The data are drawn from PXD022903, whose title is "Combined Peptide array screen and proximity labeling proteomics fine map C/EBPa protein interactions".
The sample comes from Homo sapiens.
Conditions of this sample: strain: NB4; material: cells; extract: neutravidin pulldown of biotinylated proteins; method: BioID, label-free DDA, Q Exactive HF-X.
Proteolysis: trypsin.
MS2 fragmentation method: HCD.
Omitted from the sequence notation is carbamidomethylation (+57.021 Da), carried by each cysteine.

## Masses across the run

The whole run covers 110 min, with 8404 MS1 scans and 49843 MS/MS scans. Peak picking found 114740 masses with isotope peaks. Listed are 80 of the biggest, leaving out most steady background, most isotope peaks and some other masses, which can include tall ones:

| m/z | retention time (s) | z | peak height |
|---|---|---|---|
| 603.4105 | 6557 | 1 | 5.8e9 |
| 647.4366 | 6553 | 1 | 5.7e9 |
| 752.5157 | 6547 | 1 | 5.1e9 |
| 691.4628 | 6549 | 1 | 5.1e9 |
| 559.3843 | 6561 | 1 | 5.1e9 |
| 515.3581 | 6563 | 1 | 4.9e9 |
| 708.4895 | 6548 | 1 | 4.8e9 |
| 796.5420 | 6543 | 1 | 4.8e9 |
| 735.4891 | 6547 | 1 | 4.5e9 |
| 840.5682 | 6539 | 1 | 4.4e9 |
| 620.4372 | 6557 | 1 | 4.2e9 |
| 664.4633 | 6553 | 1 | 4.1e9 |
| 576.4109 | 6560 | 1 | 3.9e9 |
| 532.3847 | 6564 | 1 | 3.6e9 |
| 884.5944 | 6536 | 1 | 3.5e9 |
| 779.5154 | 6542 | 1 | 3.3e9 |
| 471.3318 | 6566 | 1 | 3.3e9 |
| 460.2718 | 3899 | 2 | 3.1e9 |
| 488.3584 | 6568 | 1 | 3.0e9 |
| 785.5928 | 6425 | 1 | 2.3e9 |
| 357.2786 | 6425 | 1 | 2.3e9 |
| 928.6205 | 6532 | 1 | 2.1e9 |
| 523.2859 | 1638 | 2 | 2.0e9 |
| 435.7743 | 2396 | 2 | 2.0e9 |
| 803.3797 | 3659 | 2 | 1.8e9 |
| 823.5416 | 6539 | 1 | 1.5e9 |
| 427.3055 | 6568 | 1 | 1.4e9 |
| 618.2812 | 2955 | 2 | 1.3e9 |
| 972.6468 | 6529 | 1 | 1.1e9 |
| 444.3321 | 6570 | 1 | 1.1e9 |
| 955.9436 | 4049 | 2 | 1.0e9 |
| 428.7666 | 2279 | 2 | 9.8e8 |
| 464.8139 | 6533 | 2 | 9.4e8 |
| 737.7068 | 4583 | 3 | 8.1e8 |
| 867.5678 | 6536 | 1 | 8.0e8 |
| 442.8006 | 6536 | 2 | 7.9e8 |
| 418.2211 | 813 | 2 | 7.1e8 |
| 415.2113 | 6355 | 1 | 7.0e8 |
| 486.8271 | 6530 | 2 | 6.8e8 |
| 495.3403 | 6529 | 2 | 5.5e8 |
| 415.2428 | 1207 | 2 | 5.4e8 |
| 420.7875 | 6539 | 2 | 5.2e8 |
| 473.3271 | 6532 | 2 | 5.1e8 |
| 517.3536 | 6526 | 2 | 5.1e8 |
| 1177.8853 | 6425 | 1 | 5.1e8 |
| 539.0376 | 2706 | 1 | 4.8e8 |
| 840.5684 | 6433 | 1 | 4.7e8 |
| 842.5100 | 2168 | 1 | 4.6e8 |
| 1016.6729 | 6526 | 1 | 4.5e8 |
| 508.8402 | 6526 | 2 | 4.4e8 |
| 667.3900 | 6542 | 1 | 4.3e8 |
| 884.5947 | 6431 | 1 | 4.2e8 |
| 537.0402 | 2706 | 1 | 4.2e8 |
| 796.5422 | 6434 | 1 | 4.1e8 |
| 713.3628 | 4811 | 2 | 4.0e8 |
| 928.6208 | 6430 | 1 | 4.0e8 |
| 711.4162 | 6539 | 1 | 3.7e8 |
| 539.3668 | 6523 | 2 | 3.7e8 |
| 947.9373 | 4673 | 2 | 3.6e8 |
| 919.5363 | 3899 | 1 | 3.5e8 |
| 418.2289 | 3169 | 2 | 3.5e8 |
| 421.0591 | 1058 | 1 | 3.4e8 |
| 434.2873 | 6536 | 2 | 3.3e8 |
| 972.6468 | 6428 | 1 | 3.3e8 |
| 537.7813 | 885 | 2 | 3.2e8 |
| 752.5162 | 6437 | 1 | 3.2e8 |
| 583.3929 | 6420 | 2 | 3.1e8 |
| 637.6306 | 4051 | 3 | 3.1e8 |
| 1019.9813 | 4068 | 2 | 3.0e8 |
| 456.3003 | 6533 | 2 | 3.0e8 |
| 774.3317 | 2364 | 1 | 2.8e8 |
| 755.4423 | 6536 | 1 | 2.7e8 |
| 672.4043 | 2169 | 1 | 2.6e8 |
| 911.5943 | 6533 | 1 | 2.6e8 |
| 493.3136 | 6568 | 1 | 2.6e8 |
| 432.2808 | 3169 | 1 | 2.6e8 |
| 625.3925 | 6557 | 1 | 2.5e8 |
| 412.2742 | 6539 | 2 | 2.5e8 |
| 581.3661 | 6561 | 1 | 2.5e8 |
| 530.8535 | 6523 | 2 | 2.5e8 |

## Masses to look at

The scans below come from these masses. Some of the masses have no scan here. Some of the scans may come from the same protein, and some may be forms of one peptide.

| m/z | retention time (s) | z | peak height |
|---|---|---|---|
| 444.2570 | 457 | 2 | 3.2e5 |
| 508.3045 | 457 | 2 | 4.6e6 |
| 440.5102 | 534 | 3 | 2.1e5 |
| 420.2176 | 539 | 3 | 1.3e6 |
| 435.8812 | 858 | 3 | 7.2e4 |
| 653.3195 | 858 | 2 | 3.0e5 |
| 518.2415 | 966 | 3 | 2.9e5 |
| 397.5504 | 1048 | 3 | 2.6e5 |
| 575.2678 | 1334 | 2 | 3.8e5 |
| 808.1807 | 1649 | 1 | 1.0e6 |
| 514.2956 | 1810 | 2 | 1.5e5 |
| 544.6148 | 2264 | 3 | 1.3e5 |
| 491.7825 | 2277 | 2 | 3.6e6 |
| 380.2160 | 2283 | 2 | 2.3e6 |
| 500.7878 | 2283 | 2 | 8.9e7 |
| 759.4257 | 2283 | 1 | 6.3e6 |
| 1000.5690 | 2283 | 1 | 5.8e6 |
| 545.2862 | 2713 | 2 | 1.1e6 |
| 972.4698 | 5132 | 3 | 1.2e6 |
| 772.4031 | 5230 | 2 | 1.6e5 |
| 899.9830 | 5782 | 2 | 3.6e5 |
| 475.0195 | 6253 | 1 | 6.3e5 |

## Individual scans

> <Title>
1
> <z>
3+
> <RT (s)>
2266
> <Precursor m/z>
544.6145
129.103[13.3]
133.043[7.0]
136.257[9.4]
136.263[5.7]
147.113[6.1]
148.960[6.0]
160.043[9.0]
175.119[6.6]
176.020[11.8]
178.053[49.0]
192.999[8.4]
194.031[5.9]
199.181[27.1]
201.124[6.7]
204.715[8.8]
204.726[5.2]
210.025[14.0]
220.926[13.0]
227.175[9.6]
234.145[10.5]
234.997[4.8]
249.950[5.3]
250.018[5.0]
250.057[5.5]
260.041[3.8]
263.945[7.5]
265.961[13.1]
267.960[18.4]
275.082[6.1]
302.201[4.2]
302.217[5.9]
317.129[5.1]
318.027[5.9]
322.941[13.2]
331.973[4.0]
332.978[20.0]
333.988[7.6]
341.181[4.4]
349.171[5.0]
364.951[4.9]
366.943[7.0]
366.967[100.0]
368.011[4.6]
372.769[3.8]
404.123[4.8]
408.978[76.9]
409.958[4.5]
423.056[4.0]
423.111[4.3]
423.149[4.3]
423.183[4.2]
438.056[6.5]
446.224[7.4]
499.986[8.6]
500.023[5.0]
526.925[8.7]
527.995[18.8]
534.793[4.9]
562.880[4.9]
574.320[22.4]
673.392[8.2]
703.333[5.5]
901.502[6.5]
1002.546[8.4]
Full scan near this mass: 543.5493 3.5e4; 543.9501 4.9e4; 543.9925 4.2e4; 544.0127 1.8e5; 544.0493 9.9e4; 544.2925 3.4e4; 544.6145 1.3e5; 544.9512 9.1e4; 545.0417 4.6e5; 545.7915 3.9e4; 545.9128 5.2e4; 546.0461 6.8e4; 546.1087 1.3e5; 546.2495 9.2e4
Possible identities: {"LICNETVEVPKDSK": "99%"}
Source protein: Kinesin-like protein KIF20B (KIF20B, Q96Q89)
What each peak is: 129.10: y1-H2O, 133.04: imm(C(cam)), 147.11: y1, 199.18: a2, 227.18: b2, 234.15: y2, 349.17: y3, 574.32: y5, 673.39: y6, 703.33: y12^2, 901.50: y8, 1002.55: y9

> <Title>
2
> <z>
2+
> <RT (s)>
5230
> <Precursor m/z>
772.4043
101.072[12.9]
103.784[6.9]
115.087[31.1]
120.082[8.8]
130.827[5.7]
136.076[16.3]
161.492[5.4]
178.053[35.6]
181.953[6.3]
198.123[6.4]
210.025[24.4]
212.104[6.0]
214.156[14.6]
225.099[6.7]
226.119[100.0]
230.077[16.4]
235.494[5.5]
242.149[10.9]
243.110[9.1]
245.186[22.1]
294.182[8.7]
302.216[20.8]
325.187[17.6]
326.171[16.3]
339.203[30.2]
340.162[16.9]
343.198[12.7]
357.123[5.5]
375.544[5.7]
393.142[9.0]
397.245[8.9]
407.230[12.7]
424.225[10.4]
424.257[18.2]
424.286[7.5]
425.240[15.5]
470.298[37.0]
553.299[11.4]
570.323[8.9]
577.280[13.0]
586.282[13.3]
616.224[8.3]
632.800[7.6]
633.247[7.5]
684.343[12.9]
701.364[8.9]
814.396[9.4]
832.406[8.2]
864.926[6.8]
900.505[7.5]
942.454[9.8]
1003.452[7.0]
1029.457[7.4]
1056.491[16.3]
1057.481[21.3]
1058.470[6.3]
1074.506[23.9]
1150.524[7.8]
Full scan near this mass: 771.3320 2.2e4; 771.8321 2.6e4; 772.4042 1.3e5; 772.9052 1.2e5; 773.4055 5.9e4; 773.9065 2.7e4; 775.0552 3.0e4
Possible identities: {"QLTVQMMQNPQIL": "99%"}
Source protein: Nucleosome assembly protein 1-like 1 (NAP1L1, P55209)
What each peak is: 101.07: a1, 214.16: a2, 242.15: b2, 245.19: y2, 325.19: b3-H2O, 326.17: b3-NH3, 339.20: internal PQI, 340.16: internal QNP, 343.20: b3, 424.26: b4-H2O, 425.24: b4-NH3, 470.30: y4, 553.30: b5-NH3, 570.32: b5, 684.34: b6-NH3, 701.36: b6, 814.40: b7-H2O, 832.41: b7, 942.45: b8-H2O, 1056.49: b9-H2O, 1057.48: b9-NH3, 1074.51: b9

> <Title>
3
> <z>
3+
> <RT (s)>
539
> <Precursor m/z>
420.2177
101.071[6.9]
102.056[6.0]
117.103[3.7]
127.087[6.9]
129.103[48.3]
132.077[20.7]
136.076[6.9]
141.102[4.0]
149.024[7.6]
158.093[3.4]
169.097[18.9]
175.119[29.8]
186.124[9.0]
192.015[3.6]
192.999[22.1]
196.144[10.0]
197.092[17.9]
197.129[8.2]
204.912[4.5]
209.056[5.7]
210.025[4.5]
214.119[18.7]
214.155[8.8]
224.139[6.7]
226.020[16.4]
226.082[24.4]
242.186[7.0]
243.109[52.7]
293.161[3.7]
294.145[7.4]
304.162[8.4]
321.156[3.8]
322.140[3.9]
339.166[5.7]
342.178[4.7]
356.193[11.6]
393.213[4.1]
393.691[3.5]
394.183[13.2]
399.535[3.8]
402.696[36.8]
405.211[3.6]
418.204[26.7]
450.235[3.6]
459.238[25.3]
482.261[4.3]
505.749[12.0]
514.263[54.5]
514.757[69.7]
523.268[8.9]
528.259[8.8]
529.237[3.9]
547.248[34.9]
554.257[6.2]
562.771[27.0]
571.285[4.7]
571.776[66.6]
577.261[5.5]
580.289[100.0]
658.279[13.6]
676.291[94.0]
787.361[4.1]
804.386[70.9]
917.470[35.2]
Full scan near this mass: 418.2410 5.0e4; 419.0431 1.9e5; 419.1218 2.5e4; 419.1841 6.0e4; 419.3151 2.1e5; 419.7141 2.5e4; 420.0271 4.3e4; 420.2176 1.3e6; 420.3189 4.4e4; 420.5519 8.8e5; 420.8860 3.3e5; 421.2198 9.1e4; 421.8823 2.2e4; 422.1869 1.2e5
Possible identities: {"VNQLKEENER": "99%"}
Source protein: CCAAT/enhancer-binding protein gamma (CEBPG, P53567)
What each peak is: 101.07: imm(Q), 102.06: imm(E), 158.09: y1-NH3, 175.12: y1, 186.12: a2, 197.09: b2-NH3, 214.12: b2, 242.19: internal LK, 243.11: internal NQ, 304.16: y2, 342.18: b3, 356.19: internal NQL, 393.69: y6-H2O^2, 394.18: y6-NH3^2, 402.70: y6^2, 418.20: y3, 450.24: y7-H2O^2, 459.24: y7^2, 514.26: y8-H2O^2, 514.76: y8-NH3^2, 523.27: y8^2, 529.24: y4-H2O, 547.25: y4, 571.29: y9-H2O^2, 571.78: y9-NH3^2, 580.29: y9^2, 658.28: y5-H2O, 676.29: y5, 787.36: y6-NH3, 804.39: y6, 917.47: y7

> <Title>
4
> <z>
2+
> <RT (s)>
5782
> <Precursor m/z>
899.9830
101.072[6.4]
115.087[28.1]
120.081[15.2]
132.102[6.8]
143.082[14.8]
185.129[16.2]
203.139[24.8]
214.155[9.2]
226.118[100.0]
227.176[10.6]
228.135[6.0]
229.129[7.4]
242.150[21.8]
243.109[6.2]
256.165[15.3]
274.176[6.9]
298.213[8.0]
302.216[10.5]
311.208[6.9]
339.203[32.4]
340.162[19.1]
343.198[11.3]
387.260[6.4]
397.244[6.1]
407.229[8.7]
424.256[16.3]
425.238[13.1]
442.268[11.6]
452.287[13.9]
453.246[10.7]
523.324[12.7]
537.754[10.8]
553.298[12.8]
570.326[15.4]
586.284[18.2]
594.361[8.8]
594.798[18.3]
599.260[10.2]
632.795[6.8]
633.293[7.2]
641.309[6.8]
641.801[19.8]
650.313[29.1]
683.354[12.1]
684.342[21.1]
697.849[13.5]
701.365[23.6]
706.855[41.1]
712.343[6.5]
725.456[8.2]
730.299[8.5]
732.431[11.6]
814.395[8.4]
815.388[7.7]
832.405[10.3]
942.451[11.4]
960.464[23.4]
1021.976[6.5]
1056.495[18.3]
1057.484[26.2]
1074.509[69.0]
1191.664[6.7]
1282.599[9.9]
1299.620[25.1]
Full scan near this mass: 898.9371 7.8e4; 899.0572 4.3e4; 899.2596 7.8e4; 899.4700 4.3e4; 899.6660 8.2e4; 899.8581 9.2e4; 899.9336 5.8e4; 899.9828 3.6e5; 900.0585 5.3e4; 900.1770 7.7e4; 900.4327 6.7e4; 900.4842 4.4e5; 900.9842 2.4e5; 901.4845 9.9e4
Against scan 2, the neutral mass is about 255.16 Da heavier. The peaks in common include that scan's b2, b3, b5, b6, b7 and b9. Moved by the same mass: scan 2's y4 to 725.46 (y7 here).
Possible identities: {"QLTVQMMQNPQILAAL": "99%"}
Source protein: Nucleosome assembly protein 1-like 1 (NAP1L1, P55209)
What each peak is: 101.07: a1, 115.09: internal AA-CO, 132.10: y1, 143.08: internal AA, 185.13: y2-H2O, 203.14: y2, 214.16: a2, 226.12: internal PQ, 227.18: internal IL, 228.14: internal VQ, 242.15: b2, 243.11: internal QN, 256.17: y3-H2O, 274.18: y3, 298.21: internal ILA, 339.20: internal PQI, 340.16: internal QNP, 343.20: b3, 387.26: y4, 424.26: b4-H2O, 425.24: b4-NH3, 442.27: b4, 452.29: internal PQIL, 453.25: internal NPQI, 523.32: internal PQILA, 553.30: b5-NH3, 570.33: b5, 594.36: internal PQILAA, 683.35: b6-H2O, 684.34: b6-NH3, 701.37: b6, 725.46: y7, 814.40: b7-H2O, 832.41: b7, 942.45: b8-H2O, 960.46: b8, 1056.50: b9-H2O, 1057.48: b9-NH3, 1074.51: b9, 1282.60: b11-NH3, 1299.62: b11

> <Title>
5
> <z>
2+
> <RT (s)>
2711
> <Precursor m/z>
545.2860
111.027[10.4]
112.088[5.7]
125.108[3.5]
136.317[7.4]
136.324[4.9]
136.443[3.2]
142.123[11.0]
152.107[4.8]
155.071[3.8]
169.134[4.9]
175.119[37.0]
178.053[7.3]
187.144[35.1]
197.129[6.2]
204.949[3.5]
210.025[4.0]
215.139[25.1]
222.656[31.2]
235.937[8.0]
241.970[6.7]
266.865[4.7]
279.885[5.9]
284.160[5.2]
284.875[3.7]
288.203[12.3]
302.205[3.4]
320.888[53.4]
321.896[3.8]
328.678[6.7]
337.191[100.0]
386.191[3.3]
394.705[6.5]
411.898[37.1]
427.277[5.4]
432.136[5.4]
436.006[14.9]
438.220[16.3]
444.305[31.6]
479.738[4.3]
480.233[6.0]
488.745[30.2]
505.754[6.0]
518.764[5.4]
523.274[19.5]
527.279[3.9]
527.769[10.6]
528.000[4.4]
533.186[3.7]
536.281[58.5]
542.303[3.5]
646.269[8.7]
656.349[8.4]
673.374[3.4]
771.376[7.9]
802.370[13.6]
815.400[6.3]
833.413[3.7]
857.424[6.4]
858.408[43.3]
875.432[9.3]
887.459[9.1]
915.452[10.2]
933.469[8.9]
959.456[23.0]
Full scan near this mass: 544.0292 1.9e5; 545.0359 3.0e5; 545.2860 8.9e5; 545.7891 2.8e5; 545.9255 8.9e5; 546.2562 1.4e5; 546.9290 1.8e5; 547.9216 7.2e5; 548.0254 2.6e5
Possible identities: {"LTSDNDRLR": "99%"}
Source protein: CCAAT/enhancer-binding protein alpha (CEBPA, P49715)
What each peak is: 112.09: imm(R-NH3), 175.12: y1, 187.14: a2, 197.13: b2-H2O, 215.14: b2, 284.16: b3-H2O, 288.20: y2, 328.68: y5-NH3^2, 337.19: y5^2, 386.19: y6-NH3^2, 394.71: y6^2, 427.28: y3-NH3, 432.14: internal SDND, 438.22: y7^2, 444.31: y3, 479.74: y8-H2O^2, 480.23: y8-NH3^2, 488.75: y8^2, 536.28: prec-H2O^2, 542.30: y4-NH3, 646.27: b6, 656.35: y5-NH3, 673.37: y5, 771.38: y6-NH3, 802.37: b7, 857.42: y7-H2O, 858.41: y7-NH3, 875.43: y7, 887.46: a8, 915.45: b8, 959.46: y8-NH3

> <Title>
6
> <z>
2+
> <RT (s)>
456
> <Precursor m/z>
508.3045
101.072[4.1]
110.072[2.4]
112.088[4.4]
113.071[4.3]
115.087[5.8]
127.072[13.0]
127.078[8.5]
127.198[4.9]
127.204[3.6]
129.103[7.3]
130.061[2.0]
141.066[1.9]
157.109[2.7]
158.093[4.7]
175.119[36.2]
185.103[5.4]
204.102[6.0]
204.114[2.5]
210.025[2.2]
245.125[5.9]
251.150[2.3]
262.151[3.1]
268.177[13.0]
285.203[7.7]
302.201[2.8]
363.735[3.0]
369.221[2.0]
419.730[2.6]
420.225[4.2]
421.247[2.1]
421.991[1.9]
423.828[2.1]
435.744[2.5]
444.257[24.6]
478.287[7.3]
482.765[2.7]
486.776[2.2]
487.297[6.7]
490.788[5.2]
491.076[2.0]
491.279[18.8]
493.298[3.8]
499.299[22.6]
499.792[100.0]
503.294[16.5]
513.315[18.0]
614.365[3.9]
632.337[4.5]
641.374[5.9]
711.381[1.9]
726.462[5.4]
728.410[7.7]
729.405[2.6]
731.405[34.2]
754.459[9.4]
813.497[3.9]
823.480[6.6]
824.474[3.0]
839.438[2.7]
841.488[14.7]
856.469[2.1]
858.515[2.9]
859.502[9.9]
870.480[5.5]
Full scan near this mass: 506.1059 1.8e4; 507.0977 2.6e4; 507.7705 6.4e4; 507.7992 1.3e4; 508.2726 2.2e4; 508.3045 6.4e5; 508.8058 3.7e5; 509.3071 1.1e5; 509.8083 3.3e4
Possible identities: {"KRVEQLSR": "99%"}
Source protein: CCAAT/enhancer-binding protein alpha (CEBPA, P49715)
What each peak is: 101.07: imm(Q), 112.09: imm(R-NH3), 157.11: y1-H2O, 158.09: y1-NH3, 175.12: y1, 245.13: y2-NH3, 262.15: y2, 268.18: b2-NH3, 285.20: b2, 369.22: b6-NH3^2, 421.25: b7^2, 435.74: y7-NH3^2, 444.26: y7^2, 499.30: prec-H2O^2, 499.79: prec-NH3^2, 503.29: y4, 513.32: b4, 632.34: y5, 641.37: b5, 726.46: a6, 731.41: y6, 754.46: b6, 813.50: a7, 823.48: b7-H2O, 841.49: b7, 870.48: y7-NH3

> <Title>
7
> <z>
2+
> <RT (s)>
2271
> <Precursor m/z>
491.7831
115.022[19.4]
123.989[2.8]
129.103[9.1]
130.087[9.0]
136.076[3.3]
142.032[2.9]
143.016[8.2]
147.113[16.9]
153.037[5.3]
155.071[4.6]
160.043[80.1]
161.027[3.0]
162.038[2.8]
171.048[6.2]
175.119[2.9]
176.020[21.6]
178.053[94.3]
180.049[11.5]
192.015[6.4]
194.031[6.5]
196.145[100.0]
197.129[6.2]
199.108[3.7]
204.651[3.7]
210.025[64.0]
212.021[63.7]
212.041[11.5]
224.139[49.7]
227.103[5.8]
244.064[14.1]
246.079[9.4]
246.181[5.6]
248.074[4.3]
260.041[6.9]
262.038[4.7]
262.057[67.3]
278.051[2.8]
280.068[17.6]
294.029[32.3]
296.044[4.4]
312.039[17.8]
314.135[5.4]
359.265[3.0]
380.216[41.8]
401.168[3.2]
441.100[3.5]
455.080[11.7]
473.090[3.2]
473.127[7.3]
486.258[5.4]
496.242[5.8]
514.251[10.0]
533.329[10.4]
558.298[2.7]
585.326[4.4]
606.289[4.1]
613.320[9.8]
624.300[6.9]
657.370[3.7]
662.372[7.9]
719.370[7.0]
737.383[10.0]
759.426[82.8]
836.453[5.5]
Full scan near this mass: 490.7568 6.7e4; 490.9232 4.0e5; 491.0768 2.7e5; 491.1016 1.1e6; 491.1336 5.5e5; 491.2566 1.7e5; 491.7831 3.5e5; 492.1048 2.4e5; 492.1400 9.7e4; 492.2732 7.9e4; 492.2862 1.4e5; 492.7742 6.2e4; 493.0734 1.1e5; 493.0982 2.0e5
Possible identities: unassigned

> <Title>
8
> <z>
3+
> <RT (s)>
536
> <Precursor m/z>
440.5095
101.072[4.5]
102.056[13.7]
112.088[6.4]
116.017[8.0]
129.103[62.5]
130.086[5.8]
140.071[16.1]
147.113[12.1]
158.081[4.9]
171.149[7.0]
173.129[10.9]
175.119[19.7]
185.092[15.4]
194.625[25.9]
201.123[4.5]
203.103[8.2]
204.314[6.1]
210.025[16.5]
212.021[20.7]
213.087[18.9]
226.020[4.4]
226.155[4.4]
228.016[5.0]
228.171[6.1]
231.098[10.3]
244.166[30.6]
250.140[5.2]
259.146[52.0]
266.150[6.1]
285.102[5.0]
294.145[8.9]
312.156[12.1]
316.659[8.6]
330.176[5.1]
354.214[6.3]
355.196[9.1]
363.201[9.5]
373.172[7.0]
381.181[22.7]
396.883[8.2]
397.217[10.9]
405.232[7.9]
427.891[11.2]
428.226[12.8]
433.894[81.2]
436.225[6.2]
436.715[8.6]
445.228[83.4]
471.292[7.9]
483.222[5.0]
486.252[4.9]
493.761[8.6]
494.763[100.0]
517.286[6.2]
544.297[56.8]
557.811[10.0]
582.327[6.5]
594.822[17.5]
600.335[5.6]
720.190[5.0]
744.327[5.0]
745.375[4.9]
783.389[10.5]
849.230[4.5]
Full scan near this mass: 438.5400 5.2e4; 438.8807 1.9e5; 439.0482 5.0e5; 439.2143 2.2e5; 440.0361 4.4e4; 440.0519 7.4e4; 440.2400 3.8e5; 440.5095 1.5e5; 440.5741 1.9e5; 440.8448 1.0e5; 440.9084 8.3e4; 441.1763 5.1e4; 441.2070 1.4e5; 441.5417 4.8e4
Possible identities: {"M[+15.9949]HCCDEVQPK": "90%"}
Source protein: DNA replication licensing factor MCM6 (MCM6, Q14566)
What each peak is: 101.07: imm(Q), 102.06: imm(E), 129.10: y1-H2O, 130.09: y1-NH3, 147.11: y1, 226.16: y2-H2O, 244.17: y2, 285.10: b2, 354.21: y3-H2O, 355.20: y3-NH3, 471.29: y4, 582.33: y5-H2O, 600.34: y5, 720.19: b5, 849.23: b6

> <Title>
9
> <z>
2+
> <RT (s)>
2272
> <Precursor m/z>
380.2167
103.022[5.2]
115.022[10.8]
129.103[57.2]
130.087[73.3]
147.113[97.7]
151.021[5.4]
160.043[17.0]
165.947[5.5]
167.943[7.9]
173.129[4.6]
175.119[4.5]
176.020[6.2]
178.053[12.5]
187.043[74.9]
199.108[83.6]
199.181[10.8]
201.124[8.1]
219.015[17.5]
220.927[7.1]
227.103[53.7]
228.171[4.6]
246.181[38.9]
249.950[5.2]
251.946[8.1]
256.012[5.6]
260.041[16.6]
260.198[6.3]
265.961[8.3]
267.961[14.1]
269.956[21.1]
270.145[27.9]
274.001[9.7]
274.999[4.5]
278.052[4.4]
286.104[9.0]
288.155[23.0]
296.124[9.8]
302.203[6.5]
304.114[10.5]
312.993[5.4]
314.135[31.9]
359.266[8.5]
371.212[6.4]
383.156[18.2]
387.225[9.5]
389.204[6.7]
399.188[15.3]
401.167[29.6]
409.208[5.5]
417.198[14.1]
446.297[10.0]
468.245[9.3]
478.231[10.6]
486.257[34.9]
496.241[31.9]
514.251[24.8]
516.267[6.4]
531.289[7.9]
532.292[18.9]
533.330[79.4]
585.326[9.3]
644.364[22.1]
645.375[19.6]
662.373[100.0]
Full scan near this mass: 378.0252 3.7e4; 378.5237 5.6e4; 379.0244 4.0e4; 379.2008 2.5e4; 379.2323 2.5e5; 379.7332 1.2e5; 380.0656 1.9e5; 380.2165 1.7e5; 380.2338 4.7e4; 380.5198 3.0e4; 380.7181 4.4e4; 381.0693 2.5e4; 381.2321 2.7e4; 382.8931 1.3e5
Possible identities: {"PESSLVK": "99%"}
Source protein: CCAAT/enhancer-binding protein alpha (CEBPA, P49715)
What each peak is: 129.10: y1-H2O, 130.09: y1-NH3, 147.11: y1, 173.13: internal SL-CO, 199.11: a2, 201.12: internal SL, 227.10: b2, 228.17: y2-H2O, 246.18: y2, 270.15: internal SSL-H2O, 286.10: internal ESS-H2O, 288.16: internal SSL, 296.12: b3-H2O, 304.11: internal ESS, 314.14: b3, 359.27: y3, 371.21: prec-H2O^2, 383.16: b4-H2O, 387.23: internal SSLV, 401.17: b4, 417.20: internal ESSL, 446.30: y4, 486.26: a5, 496.24: b5-H2O, 514.25: b5, 533.33: y5, 644.36: y6-H2O, 662.37: y6

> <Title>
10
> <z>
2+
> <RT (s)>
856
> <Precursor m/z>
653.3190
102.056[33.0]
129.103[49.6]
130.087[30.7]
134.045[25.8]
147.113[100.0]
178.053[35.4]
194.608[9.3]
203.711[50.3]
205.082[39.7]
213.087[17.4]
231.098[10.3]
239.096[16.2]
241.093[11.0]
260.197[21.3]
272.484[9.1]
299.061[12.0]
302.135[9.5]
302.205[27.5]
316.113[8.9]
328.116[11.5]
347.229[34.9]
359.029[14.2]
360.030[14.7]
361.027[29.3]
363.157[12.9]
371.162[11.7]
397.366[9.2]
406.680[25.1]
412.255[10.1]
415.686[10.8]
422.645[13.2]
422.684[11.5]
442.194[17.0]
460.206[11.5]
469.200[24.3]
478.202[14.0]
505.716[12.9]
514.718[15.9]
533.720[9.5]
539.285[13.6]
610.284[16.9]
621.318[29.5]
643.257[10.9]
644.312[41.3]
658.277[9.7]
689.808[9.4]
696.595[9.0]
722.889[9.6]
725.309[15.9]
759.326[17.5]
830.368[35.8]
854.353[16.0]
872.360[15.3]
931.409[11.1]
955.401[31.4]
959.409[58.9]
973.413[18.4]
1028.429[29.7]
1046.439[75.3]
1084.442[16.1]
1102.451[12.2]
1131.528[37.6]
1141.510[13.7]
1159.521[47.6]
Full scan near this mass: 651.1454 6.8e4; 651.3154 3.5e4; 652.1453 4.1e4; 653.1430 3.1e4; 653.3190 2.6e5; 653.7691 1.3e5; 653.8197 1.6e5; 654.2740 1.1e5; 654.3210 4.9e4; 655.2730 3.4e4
Possible identities: {"RDEEQTAESIK": "99%"}
Source protein: DNA replication licensing factor MCM6 (MCM6, Q14566)
What each peak is: 102.06: imm(E), 129.10: y1-H2O, 130.09: y1-NH3, 147.11: y1, 260.20: y2, 302.14: internal TAE, 347.23: y3, 371.16: b6-H2O^2, 406.68: b7-H2O^2, 415.69: b7^2, 514.72: b9-H2O^2, 644.31: prec-H2O^2, 658.28: b5, 759.33: b6, 830.37: b7, 931.41: a8, 959.41: b8, 1028.43: b9-H2O, 1046.44: b9, 1131.53: y10-H2O, 1141.51: b10-H2O, 1159.52: b10

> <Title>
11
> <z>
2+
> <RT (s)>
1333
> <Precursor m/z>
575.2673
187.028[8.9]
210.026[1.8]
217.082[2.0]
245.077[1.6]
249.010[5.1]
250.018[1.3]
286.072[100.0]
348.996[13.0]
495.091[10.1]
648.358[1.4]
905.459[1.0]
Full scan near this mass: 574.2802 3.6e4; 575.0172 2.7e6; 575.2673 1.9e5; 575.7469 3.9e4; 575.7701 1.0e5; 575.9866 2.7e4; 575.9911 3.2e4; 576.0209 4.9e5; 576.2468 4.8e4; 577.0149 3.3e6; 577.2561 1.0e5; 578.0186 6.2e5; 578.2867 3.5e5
Possible identities: {"DEEQTAESIK": "60%"}
Source protein: DNA replication licensing factor MCM6 (MCM6, Q14566), if the peptide is right
What each peak is: 217.08: a2, 245.08: b2, 648.36: y6, 905.46: y8

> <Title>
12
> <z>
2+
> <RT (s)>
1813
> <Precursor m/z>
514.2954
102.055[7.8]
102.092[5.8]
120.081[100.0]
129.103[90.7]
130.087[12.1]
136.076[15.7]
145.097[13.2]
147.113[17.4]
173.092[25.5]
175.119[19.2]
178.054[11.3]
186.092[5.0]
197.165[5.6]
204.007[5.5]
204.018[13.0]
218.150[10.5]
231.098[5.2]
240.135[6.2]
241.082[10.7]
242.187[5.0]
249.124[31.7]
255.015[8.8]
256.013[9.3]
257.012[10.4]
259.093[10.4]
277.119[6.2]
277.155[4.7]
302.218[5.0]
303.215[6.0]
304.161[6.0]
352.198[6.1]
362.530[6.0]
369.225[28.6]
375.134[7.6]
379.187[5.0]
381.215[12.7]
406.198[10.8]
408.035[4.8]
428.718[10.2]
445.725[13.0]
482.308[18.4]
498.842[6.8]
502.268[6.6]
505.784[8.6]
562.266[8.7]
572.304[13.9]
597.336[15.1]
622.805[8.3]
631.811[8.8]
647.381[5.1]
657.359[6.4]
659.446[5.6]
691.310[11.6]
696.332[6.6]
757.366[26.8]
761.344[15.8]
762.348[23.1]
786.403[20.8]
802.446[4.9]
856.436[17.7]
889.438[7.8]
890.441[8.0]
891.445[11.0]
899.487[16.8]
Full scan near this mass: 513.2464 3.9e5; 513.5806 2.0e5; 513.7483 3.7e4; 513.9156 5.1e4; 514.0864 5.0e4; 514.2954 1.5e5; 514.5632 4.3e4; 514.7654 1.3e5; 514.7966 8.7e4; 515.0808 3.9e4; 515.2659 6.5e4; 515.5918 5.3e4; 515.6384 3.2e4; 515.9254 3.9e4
Possible identities: {"KLEYIYAK": "99%"}
Source protein: MAX gene-associated protein (MGA, Q8IWI9)
What each peak is: 102.06: imm(E), 129.10: y1-H2O, 130.09: y1-NH3, 136.08: imm(Y), 147.11: y1, 218.15: y2, 242.19: b2, 381.22: y3, 505.78: prec-NH3^2, 647.38: b5, 657.36: y5, 786.40: y6, 899.49: y7
Likely co-fragmented peptide: TAVCDIPPR (2+), giving 173.09: b2, 175.12: y1, 369.23: y3, 482.31: y4, 597.34: y5, 757.37: y6, 856.44: y7

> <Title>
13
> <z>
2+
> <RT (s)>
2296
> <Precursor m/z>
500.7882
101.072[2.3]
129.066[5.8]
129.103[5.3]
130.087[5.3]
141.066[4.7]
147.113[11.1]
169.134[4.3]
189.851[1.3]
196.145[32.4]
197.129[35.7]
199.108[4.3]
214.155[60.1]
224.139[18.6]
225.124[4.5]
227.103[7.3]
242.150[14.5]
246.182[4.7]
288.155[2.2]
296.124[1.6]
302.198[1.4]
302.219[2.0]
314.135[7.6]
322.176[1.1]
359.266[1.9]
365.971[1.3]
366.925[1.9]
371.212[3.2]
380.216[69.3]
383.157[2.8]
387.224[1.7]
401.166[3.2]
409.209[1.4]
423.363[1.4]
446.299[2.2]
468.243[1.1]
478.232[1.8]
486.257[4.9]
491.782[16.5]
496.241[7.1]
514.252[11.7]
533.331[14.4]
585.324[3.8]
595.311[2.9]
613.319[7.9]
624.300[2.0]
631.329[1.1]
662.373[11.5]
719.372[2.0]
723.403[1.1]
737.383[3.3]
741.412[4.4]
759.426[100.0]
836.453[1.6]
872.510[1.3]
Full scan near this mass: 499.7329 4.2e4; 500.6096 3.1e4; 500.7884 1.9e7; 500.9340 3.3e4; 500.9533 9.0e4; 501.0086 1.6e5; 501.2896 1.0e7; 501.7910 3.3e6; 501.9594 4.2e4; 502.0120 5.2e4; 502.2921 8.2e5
Against scan 9, the neutral mass is about 241.14 Da heavier. The two peak together, so the shorter may have broken off the longer in the ion source. Recurring here: scan 9's y1, y2, y3, y4, y5 and y6. Moved by the same mass: scan 9's b2 to 468.24 (b4 here).
Possible identities: {"QLPESSLVK": "99%"}
Source protein: CCAAT/enhancer-binding protein alpha (CEBPA, P49715)
What each peak is: 101.07: a1, 129.10: y1-H2O, 130.09: y1-NH3, 147.11: y1, 199.11: internal PE-CO, 214.16: a2, 224.14: b2-H2O, 225.12: b2-NH3, 227.10: internal PE, 242.15: b2, 246.18: y2, 288.16: internal SSL, 296.12: internal PES-H2O, 314.14: internal PES, 322.18: b3-NH3, 359.27: y3, 371.21: y7-H2O^2, 380.22: y7^2, 387.22: internal SSLV, 401.17: internal PESS, 446.30: y4, 468.24: b4, 491.78: prec-H2O^2, 514.25: internal PESSL, 533.33: y5, 613.32: internal PESSLV, 624.30: b6-H2O, 662.37: y6, 737.38: b7-H2O, 741.41: y7-H2O, 759.43: y7, 836.45: b8-H2O, 872.51: y8

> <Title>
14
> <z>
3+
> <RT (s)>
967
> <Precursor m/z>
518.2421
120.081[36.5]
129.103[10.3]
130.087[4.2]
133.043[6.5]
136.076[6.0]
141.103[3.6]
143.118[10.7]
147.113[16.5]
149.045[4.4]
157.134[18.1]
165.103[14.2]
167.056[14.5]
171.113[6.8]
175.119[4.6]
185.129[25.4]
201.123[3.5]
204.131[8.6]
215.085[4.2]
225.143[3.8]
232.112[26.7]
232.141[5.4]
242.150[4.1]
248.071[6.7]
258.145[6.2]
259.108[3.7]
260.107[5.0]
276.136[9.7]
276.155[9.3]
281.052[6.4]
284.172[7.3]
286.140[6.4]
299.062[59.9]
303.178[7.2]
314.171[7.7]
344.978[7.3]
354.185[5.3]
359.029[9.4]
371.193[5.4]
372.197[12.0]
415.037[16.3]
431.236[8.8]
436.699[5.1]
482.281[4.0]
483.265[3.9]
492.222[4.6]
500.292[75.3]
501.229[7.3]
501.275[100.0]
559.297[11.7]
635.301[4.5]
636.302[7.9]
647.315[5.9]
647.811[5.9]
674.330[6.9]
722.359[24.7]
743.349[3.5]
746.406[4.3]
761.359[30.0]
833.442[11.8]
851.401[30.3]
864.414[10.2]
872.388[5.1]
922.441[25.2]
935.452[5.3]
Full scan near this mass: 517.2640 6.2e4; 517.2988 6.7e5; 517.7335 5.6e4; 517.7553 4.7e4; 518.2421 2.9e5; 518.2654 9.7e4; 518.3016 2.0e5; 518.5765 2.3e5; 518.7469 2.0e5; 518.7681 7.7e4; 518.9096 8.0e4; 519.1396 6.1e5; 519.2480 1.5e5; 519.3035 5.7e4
Possible identities: {"CVSCNVSVDKEQK": "90%"}
Source protein: Protein Mis18-alpha (MIS18A, Q9NYP9)
What each peak is: 129.10: y1-H2O, 130.09: y1-NH3, 133.04: a1, 147.11: y1, 232.11: a2, 258.15: y2-NH3, 260.11: b2, 647.32: y11^2, 647.81: y11^2 iso1, 746.41: y6, 833.44: y7

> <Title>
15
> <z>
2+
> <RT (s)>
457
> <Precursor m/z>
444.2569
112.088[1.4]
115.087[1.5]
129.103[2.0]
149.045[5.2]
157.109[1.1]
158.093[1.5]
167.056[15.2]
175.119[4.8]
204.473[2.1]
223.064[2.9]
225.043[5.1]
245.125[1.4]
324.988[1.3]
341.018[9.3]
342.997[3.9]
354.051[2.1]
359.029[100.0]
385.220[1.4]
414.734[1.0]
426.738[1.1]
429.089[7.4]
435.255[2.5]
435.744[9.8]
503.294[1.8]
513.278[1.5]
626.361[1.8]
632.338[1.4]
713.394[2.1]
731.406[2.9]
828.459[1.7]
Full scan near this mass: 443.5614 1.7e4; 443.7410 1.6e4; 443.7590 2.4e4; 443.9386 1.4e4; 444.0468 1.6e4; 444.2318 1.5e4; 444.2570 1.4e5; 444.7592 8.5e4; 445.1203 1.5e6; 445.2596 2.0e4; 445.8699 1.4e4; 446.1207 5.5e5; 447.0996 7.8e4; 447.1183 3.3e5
Relative to scan 6, this peptide measures about 128.10 Da lighter. The peaks in common include scan 6's y1, y4, y5 and y6. Shifted by that mass: that scan's b4 to 385.22 (b3 here), b5 to 513.28 (b4 here), b6 to 626.36 (b5 here), b7 to 713.39 (b6 here).
Possible identities: {"RVEQLSR": "99%"}
Source protein: CCAAT/enhancer-binding protein alpha (CEBPA, P49715)
What each peak is: 112.09: imm(R-NH3), 157.11: y1-H2O, 158.09: y1-NH3, 175.12: y1, 245.13: y2-NH3, 385.22: b3, 435.26: prec-H2O^2, 435.74: prec-NH3^2, 503.29: y4, 513.28: b4, 626.36: b5, 632.34: y5, 713.39: b6, 731.41: y6

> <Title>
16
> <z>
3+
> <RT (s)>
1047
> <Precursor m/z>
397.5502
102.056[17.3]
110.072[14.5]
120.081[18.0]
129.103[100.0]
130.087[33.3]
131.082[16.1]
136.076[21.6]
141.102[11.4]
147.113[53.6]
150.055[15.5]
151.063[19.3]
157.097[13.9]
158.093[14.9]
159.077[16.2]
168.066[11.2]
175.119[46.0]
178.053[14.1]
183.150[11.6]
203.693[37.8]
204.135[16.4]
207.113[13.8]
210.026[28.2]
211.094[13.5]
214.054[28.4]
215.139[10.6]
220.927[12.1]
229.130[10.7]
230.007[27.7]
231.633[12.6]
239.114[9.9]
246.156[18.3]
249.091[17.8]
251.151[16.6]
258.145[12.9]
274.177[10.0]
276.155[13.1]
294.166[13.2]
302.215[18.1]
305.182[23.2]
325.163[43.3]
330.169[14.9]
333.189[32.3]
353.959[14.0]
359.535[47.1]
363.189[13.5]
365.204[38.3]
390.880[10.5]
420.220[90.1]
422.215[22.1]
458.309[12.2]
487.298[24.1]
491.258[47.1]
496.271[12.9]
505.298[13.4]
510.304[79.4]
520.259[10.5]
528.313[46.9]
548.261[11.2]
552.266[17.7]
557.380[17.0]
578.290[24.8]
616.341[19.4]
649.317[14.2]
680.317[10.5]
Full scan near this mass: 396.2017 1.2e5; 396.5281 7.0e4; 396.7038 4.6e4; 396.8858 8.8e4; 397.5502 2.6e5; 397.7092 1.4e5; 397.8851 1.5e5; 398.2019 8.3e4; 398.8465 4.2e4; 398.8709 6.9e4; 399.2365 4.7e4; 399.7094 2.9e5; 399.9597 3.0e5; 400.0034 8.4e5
Possible identities: {"LKEELSASSAR": "98%"}
Source protein: Kinesin-like protein KIF20B (KIF20B, Q96Q89)
What each peak is: 102.06: imm(E), 158.09: y1-NH3, 175.12: y1, 229.13: y2-NH3, 246.16: y2, 333.19: y3, 420.22: y4, 491.26: y5, 578.29: y6

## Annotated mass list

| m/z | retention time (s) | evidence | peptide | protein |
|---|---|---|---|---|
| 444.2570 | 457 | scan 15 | RVEQLSR | CEBPA |
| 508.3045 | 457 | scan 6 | KRVEQLSR | CEBPA |
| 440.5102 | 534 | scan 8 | M[+15.9949]HCCDEVQPK | MCM6 |
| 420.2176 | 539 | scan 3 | VNQLKEENER | CEBPG |
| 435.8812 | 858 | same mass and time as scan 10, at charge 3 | RDEEQTAESIK | MCM6 |
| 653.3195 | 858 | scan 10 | RDEEQTAESIK | MCM6 |
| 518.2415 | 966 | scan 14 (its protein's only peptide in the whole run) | CVSCNVSVDKEQK | MIS18A (rests on one peptide) |
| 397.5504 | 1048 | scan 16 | LKEELSASSAR | KIF20B |
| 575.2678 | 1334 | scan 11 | DEEQTAESIK (uncertain) | MCM6, if the peptide is right |
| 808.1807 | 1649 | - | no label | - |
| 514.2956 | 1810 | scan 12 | KLEYIYAK | MGA |
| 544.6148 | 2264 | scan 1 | LICNETVEVPKDSK | KIF20B |
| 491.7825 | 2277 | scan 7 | no label | - |
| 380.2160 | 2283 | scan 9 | PESSLVK | CEBPA |
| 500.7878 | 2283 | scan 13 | QLPESSLVK | CEBPA |
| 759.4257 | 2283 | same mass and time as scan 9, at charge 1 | PESSLVK | CEBPA |
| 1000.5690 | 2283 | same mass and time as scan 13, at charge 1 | QLPESSLVK | CEBPA |
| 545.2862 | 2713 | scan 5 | LTSDNDRLR | CEBPA |
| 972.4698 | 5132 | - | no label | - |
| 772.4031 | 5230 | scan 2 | QLTVQMMQNPQIL | NAP1L1 |
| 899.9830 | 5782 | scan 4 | QLTVQMMQNPQILAAL | NAP1L1 |
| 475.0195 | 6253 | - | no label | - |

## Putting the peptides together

- Scans 1 and 16: 2 peptides of Kinesin-like protein KIF20B (KIF20B, Q96Q89). These scans cover residues 811-824 and 1260-1270 of its 1820 residues.
- Scans 2 and 4: 2 peptides of Nucleosome assembly protein 1-like 1 (NAP1L1, P55209). These scans cover residues 37-52 of its 391 residues.
- Scans 5, 6, 9, 13 and 15: 5 peptides of CCAAT/enhancer-binding protein alpha (CEBPA, P49715). These scans cover residues 317-333 and 344-352 of its 358 residues.
- Scans 8 and 10: 2 peptides of DNA replication licensing factor MCM6 (MCM6, Q14566). These scans cover residues 316-326 and 634-643 of its 821 residues. Scan 11 may belong here too.